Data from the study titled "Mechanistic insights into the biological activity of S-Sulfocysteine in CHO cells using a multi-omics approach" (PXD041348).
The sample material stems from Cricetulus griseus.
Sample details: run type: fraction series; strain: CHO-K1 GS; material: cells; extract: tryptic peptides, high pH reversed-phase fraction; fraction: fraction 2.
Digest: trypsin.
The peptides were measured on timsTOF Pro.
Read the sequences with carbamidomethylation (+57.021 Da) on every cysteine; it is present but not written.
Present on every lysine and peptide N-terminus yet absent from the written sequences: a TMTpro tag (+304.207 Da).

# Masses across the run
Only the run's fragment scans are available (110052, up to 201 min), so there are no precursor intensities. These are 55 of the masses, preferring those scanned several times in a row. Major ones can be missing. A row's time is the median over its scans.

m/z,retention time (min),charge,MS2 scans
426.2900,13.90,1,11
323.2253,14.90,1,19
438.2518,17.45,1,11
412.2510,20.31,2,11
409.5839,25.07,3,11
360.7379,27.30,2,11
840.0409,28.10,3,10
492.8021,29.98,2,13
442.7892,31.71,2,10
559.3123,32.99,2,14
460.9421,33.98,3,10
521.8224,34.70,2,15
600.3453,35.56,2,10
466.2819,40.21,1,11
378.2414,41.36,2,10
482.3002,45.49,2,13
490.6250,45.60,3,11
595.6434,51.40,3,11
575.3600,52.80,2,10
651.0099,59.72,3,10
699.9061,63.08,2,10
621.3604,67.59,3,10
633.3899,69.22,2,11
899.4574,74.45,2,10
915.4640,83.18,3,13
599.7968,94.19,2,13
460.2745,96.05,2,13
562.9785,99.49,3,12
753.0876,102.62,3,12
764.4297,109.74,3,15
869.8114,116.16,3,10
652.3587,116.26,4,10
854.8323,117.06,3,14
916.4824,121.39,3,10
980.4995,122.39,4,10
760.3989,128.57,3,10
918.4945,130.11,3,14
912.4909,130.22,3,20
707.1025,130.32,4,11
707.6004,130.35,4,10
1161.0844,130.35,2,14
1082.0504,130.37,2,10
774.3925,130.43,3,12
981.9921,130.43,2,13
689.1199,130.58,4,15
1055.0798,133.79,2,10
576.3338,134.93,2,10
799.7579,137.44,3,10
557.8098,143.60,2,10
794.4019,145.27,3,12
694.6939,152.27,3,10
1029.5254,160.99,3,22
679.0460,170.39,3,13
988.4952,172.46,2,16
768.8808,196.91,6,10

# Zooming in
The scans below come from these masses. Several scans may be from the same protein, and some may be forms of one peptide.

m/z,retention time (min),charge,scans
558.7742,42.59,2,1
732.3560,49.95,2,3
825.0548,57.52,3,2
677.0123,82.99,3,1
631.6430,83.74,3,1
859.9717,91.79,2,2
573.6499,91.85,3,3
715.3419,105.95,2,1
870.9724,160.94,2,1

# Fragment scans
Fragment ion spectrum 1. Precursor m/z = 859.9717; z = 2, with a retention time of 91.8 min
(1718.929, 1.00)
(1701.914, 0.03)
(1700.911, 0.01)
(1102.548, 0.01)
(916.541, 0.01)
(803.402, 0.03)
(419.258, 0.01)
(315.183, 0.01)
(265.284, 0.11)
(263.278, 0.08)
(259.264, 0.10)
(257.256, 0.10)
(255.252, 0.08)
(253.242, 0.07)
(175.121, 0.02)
First choice: NVVALDTEVANNR (confidence 0.90)
Peak assignments: y1 175.121 | y7 803.402 | y10 1102.548 | b1 419.258 | b6 916.541 | precursor 1718.929

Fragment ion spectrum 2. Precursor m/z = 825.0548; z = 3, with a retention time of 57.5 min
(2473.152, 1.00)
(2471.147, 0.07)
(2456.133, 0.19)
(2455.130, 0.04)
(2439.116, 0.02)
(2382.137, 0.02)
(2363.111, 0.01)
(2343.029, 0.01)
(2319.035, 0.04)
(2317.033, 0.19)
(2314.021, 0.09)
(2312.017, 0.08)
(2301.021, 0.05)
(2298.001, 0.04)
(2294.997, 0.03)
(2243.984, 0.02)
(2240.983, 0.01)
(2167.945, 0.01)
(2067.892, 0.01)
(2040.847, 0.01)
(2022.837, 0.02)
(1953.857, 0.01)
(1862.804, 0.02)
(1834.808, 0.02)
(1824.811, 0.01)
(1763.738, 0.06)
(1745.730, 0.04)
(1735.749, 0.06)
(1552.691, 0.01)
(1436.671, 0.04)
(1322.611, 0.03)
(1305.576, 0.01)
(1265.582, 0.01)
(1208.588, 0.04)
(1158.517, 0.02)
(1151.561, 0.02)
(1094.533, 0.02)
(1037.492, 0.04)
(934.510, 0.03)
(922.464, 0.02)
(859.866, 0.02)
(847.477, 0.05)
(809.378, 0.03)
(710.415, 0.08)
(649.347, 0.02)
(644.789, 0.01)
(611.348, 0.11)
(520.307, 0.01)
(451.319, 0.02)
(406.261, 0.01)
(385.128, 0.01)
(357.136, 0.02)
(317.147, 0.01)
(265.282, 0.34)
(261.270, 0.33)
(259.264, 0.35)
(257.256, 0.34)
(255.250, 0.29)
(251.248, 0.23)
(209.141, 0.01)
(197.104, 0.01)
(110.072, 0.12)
First choice: TNECLDNNGGCSHVCK (confidence 0.99)
Peak assignments: y1 451.319 | y2 611.348 | y3 710.415 | y4 847.477 | y5 934.510 | y6 1094.533 | y7 1151.561 | y8 1208.588 | y10 1436.671 | y13 1824.811 | y14 1953.857 | y15 2067.892 | b1 406.261 | b2 520.307 | b3 649.347 | b4 809.378 | b5 922.464 | b6 1037.492 | b8 1265.582 | b9 1322.611 | b13 1763.738 | b14 1862.804 | b15 2022.837 | b9-NH3 1305.576 | b13-H2O 1745.730 | a13 1735.749 | a14 1834.808 | precursor 2473.152 | imm H 110.072

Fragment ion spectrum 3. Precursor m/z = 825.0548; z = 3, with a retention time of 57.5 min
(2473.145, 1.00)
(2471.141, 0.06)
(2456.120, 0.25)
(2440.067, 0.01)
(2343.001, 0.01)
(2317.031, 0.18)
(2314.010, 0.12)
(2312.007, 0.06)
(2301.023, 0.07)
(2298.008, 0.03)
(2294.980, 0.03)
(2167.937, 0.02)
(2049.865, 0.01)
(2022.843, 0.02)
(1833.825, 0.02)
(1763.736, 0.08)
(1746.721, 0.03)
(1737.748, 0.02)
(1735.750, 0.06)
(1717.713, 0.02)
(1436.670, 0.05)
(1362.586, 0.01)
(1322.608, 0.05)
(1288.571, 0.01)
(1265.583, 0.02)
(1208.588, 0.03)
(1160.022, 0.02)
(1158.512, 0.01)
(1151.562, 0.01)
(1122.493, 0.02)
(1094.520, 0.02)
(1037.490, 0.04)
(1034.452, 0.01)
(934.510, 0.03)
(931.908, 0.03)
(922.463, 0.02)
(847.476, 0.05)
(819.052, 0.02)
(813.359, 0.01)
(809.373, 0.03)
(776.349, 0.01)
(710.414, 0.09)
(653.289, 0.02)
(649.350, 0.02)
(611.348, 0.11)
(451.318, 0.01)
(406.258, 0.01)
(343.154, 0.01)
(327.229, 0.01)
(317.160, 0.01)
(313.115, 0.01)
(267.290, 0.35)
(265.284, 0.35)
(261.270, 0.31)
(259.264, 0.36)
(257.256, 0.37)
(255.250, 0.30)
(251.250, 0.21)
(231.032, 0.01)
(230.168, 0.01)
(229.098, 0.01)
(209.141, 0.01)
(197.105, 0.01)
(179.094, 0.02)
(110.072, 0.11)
Same precursor as scan 2 and at about the same time. Recurring here: scan 2's y2, y3, y4, y5, y6, y7, y8 and y10.
First choice: TNECLDNNGGCSHVCK (confidence 0.99)
Peak assignments: y1 451.318 | y2 611.348 | y3 710.414 | y4 847.476 | y5 934.510 | y6 1094.520 | y7 1151.562 | y8 1208.588 | y10 1436.670 | y11++ 776.349 | y15++ 1034.452 | b1 406.258 | b3 649.350 | b4 809.373 | b5 922.463 | b6 1037.490 | b8 1265.583 | b9 1322.608 | b13 1763.736 | b14++ 931.908 | b15 2022.843 | y15-H2O 2049.865 | b10-NH3 1362.586 | b13-NH3 1746.721 | a13 1735.750 | precursor-H2O+++ 819.052 | precursor 2473.145 | imm H 110.072

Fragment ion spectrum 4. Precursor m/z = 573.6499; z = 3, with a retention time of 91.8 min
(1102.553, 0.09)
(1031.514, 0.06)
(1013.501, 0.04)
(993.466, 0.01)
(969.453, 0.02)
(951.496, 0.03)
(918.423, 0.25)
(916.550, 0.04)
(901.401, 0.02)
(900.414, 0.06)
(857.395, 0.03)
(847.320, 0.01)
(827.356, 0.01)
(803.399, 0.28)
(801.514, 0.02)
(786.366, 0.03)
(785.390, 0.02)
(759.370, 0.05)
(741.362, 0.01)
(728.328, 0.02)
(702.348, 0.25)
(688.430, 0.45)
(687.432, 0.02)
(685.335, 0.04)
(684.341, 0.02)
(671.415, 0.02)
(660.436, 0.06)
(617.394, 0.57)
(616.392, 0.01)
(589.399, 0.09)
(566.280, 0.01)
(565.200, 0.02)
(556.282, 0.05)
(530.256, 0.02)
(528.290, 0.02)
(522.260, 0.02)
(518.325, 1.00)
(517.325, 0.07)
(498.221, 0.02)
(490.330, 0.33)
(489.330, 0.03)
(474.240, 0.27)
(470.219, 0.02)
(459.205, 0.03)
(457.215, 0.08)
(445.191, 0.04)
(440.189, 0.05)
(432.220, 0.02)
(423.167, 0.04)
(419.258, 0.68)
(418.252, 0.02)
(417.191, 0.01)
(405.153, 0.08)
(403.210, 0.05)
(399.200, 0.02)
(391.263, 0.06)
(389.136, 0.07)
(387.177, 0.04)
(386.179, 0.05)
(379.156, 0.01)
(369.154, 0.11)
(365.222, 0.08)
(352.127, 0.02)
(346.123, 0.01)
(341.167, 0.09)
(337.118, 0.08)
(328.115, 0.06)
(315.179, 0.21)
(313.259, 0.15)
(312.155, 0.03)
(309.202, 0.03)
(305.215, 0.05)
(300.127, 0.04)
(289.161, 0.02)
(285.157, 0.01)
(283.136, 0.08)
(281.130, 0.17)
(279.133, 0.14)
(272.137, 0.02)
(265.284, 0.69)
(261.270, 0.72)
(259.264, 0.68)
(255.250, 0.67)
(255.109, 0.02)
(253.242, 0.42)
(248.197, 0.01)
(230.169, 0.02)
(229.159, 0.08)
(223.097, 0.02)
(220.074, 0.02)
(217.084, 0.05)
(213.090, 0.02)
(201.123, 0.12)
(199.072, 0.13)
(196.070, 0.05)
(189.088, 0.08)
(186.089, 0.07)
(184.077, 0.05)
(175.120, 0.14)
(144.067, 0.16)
The same neutral mass as scan 1, at another charge and at about the same time. Recurring here: that scan's b1, b6, y1, y7 and y10.
First choice: NVVALDTEVANNR (confidence 0.99)
Peak assignments: y1 175.120 | y2 289.161 | y3 403.210 | y4 474.240 | y6 702.348 | y7 803.399 | y8 918.423 | y9 1031.514 | y10 1102.553 | b1 419.258 | b2 518.325 | b3 617.394 | b4 688.430 | b5 801.514 | b6 916.550 | y2-NH3 272.137 | y3-NH3 386.179 | y4-NH3 457.215 | y5-NH3 556.282 | y6-H2O 684.341 | y6-NH3 685.335 | y7-H2O 785.390 | y7-NH3 786.366 | y8-H2O 900.414 | y8-NH3 901.401 | y9-H2O 1013.501 | b4-NH3 671.415 | a1 391.263 | a2 490.330 | a3 589.399 | a4 660.436 | internal-AN 186.089 | internal-VAN 285.157 | internal-ANN 300.127 | internal-DTE-H2O 328.115 | internal-DTE 346.123 | internal-VANN 399.200 | internal-DTEV 445.191 | internal-LDTE 459.205 | cleaved tag 305.215

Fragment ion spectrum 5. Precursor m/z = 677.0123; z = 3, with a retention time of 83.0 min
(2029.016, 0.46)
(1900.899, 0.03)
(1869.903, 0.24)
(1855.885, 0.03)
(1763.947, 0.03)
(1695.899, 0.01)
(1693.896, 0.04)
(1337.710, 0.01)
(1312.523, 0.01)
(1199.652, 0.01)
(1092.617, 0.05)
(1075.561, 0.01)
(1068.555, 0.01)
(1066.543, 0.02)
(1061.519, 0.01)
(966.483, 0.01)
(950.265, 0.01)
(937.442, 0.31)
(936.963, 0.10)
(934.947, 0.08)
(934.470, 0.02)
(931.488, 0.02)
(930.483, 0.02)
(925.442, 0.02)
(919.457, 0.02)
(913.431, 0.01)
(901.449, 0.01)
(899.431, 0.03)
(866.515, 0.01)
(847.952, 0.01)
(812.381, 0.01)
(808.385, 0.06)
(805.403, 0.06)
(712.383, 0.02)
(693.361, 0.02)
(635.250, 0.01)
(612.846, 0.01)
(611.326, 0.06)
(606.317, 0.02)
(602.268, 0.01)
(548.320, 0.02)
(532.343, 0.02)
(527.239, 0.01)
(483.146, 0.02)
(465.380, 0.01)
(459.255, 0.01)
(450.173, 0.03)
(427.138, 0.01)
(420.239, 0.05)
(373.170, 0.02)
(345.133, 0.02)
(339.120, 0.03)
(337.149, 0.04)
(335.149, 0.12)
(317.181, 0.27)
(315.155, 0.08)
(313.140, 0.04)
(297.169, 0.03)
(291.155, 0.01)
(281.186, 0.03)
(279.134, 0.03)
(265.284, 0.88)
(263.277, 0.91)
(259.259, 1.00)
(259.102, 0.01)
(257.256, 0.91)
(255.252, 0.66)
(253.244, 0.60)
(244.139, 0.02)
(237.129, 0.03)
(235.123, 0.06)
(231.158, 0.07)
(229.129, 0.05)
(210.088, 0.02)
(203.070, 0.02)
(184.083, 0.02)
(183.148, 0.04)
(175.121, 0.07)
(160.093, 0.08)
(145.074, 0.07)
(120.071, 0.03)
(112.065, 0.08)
First choice: DWSDEPIKDCR (confidence 0.90)
Peak assignments: y1 175.121 | y2 335.149 | y3 450.173 | y6 1092.617 | y7++ 611.326 | y10++ 805.403 | b1 420.239 | b2 606.317 | b3 693.361 | b4 808.385 | b9++ 847.952 | b10-NH3++ 919.457

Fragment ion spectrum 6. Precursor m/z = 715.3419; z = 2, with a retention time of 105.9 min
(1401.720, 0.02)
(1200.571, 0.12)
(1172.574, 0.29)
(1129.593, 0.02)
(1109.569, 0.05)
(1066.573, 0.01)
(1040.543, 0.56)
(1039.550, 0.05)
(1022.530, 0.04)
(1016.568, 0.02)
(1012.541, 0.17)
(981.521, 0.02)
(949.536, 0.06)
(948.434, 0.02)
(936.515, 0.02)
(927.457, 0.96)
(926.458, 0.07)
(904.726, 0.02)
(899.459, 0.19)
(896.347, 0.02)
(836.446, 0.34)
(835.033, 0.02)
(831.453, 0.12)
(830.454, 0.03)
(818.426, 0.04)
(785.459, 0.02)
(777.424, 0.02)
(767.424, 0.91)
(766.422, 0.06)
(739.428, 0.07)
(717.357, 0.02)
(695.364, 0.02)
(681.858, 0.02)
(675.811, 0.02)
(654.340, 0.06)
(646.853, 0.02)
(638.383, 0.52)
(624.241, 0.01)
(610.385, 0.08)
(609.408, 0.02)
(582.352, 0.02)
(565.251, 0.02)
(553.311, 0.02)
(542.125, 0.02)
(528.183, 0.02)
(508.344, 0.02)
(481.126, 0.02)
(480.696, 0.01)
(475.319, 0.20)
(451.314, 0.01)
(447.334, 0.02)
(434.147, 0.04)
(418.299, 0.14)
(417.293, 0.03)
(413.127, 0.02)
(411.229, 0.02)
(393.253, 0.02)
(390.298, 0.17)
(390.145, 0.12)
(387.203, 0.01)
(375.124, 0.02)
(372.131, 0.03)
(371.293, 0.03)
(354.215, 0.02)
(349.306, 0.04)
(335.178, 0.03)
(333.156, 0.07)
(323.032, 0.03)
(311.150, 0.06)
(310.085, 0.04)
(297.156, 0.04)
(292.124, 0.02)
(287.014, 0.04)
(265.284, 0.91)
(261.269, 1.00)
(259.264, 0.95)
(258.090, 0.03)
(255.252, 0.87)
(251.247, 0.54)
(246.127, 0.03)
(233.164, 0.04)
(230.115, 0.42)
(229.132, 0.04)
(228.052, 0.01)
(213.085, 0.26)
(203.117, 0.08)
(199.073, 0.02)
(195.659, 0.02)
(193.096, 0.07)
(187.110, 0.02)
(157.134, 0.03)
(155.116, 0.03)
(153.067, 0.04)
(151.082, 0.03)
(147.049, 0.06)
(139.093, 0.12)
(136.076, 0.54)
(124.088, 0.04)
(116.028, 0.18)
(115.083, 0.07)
First choice: IGYECLCPN (confidence 0.99)
Peak assignments: y2 230.115 | y3 390.145 | b1 418.299 | b2 475.319 | b3 638.383 | b4 767.424 | b5 927.457 | b6 1040.543 | b7 1200.571 | y2-NH3 213.085 | y3-H2O 372.131 | b6-H2O 1022.530 | a3 610.385 | a4 739.428 | a5 899.459 | a6 1012.541 | a7 1172.574 | imm Y 136.076

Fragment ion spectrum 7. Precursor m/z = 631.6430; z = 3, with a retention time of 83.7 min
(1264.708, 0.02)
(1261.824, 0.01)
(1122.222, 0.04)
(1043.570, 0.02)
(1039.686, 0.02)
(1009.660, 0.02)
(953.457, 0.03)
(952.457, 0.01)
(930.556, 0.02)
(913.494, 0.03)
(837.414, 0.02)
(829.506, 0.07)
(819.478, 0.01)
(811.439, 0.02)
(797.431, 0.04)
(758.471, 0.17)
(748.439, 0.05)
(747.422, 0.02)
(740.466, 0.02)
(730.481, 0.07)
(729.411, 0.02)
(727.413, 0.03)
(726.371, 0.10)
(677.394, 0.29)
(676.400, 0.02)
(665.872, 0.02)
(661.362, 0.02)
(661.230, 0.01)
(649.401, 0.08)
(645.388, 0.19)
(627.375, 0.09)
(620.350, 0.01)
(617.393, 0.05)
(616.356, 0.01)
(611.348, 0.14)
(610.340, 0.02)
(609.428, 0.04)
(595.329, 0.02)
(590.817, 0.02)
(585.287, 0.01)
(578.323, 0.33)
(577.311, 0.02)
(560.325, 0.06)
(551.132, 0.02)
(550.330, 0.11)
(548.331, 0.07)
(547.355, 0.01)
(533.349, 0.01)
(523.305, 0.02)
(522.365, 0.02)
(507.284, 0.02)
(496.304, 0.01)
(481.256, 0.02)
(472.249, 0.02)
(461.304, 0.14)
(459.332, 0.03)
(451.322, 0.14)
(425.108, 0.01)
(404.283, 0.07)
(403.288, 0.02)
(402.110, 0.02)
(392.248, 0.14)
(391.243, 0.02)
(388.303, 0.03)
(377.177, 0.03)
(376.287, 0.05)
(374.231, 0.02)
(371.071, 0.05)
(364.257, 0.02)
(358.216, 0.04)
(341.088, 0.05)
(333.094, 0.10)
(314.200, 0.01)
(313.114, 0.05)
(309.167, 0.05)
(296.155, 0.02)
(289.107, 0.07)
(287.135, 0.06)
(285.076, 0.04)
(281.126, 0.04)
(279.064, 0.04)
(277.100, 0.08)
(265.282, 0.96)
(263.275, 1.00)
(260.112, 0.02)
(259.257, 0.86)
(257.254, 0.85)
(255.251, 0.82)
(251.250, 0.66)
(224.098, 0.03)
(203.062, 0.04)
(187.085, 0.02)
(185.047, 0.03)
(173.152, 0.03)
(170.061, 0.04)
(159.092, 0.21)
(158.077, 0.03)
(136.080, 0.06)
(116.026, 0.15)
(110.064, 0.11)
First choice: SWVCDGSADCK (confidence 0.99)
Peak assignments: y1 451.322 | y2 611.348 | y3 726.371 | b1 392.248 | b2 578.323 | b3 677.394 | b4 837.414 | b5 952.457 | b2-H2O 560.325 | a1 364.257 | a2 550.330 | a3 649.401 | imm W 159.092

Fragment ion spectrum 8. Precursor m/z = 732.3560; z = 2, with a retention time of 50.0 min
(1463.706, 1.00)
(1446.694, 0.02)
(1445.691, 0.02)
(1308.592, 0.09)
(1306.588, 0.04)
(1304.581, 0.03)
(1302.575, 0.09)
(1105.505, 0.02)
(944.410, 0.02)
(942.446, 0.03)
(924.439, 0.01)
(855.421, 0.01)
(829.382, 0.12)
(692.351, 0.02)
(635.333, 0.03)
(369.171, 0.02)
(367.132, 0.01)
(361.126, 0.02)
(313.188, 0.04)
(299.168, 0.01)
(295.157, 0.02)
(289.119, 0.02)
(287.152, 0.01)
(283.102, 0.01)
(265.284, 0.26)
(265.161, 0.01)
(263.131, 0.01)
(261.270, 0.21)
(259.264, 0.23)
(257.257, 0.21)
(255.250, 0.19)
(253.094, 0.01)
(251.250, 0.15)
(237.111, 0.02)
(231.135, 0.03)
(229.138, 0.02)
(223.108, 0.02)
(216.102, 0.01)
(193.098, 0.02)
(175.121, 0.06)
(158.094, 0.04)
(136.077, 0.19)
First choice: SQDGYSYPSR (confidence 0.99)
Peak assignments: y1 175.121 | y7 829.382 | y8 944.410 | b3 635.333 | b4 692.351 | b5 855.421 | b6 942.446 | b7 1105.505 | y1-NH3 158.094 | b6-H2O 924.439 | precursor 1463.706 | imm Y 136.077

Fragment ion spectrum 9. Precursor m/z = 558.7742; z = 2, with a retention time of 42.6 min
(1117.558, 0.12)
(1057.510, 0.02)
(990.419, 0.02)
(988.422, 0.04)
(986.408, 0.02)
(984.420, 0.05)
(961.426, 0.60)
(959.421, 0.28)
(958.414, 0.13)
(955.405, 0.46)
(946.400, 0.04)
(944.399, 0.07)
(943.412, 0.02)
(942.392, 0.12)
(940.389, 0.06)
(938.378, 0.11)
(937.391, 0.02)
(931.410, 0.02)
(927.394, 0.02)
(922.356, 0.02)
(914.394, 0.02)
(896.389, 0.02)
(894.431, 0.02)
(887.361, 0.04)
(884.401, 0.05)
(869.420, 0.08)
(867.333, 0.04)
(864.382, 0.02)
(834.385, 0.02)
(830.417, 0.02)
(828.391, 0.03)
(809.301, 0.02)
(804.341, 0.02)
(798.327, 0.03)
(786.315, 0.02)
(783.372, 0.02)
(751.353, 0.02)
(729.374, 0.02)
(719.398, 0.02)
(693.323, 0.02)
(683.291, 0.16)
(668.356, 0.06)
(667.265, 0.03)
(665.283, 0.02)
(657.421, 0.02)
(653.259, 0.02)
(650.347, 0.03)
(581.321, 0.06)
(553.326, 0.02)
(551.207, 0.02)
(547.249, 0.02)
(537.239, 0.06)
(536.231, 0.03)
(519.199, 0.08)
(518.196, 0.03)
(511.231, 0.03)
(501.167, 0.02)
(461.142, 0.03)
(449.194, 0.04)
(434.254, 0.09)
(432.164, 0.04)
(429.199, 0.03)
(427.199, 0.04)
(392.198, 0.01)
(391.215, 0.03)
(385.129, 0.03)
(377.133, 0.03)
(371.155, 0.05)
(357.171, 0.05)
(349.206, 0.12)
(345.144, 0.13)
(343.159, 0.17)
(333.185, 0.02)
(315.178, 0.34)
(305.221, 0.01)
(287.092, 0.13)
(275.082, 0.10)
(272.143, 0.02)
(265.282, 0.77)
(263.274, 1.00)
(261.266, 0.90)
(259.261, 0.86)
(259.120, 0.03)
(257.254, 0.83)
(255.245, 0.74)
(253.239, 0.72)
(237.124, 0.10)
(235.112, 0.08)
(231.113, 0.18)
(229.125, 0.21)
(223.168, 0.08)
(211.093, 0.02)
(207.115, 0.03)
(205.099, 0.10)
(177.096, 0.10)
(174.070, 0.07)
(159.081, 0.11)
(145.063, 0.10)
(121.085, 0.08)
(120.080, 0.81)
First choice: EFSCGGR (confidence 0.90)
Peak assignments: y4 449.194 | y5 536.231 | y6 683.291 | b1 434.254 | b2 581.321 | b3 668.356 | b4 828.391 | y4-NH3 432.164 | y5-NH3 519.199 | y6-H2O 665.283 | b3-H2O 650.347 | a2 553.326 | imm F 120.080 | imm F isotope 121.085

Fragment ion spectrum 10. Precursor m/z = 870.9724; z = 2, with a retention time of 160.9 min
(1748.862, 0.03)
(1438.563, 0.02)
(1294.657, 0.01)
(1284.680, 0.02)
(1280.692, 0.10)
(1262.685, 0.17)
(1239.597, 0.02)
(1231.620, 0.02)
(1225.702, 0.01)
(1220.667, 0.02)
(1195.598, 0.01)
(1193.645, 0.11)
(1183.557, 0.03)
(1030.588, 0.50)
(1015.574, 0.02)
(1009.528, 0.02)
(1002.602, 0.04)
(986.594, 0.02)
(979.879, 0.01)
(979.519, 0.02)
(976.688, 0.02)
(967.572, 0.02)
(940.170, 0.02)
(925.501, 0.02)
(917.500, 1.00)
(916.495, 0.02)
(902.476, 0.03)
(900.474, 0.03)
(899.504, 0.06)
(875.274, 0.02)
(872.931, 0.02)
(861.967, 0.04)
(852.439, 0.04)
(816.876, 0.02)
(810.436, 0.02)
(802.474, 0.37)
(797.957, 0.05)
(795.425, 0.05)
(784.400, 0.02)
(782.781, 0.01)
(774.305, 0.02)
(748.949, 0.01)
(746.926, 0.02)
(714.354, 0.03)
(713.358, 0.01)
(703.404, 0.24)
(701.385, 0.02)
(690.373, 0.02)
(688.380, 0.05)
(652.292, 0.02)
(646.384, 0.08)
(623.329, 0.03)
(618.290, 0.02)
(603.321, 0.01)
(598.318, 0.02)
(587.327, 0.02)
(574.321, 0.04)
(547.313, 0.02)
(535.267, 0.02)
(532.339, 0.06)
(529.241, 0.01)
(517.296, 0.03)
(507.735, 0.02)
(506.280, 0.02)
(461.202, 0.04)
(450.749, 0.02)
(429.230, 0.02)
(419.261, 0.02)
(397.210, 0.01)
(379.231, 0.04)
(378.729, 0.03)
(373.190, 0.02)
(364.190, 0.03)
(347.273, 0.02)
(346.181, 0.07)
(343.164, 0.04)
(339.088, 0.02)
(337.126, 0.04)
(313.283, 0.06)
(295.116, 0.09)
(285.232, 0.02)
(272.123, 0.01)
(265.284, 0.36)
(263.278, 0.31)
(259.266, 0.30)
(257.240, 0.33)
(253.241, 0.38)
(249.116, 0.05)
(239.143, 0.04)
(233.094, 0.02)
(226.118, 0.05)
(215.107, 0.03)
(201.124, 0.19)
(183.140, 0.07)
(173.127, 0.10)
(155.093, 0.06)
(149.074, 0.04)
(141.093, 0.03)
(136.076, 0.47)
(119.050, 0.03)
First choice: GGLNGVDIYSLVTE (confidence 0.99)
Peak assignments: b2 419.261 | b3 532.339 | b4 646.384 | b5 703.404 | b6 802.474 | b7 917.500 | b8 1030.588 | b9 1193.645 | b10 1280.692 | b7-H2O 899.504 | b7-NH3 900.474 | b10-H2O 1262.685 | precursor-H2O++ 861.967 | internal-SL-CO 173.127 | internal-SL 201.124 | internal-GVD 272.123 | imm Y 136.076

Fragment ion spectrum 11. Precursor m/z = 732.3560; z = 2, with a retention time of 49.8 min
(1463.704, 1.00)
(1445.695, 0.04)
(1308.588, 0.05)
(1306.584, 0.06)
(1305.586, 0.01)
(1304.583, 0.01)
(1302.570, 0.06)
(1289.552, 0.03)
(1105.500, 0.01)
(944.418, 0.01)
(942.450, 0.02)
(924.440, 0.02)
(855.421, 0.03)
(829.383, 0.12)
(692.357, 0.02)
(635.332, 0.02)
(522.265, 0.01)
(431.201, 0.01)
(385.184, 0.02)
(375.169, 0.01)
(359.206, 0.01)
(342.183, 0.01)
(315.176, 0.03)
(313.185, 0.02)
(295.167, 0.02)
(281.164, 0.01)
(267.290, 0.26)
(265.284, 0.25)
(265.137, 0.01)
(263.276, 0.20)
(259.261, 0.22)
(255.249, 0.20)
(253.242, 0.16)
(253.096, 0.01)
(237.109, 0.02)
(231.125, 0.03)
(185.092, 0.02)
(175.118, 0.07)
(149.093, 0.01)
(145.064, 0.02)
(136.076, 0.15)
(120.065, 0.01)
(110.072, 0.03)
Same precursor as scan 8 and at about the same time. The peaks in common include that scan's b3, b4, b5, b6, b7, y1, y7 and y8.
First choice: SQDGYSYPSR (confidence 0.90)
Peak assignments: y1 175.118 | y3 359.206 | y4 522.265 | y7 829.383 | y8 944.418 | b3 635.332 | b4 692.357 | b5 855.421 | b6 942.450 | b7 1105.500 | y3-NH3 342.183 | b6-H2O 924.440 | precursor 1463.704 | imm Y 136.076

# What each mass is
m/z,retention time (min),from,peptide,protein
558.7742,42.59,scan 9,EFSCGGR,LDLR
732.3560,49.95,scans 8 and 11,SQDGYSYPSR,a variant or close relative of LDLR
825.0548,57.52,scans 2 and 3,TNECLDNNGGCSHVCK,LDLR
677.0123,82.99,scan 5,DWSDEPIKDCR,LDLR
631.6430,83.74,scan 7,SWVCDGSADCK,LDLR
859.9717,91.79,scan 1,NVVALDTEVANNR,LDLR
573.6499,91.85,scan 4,NVVALDTEVANNR,LDLR
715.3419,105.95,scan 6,IGYECLCPN,LDLR
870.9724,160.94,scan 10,GGLNGVDIYSLVTE,LDLR

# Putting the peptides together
- Scans 1, 2, 3, 4, 5, 6, 7, 8, 9, 10 and 11: 8 peptides of Low-density lipoprotein receptor (LDLR, P35950) or of its close relatives.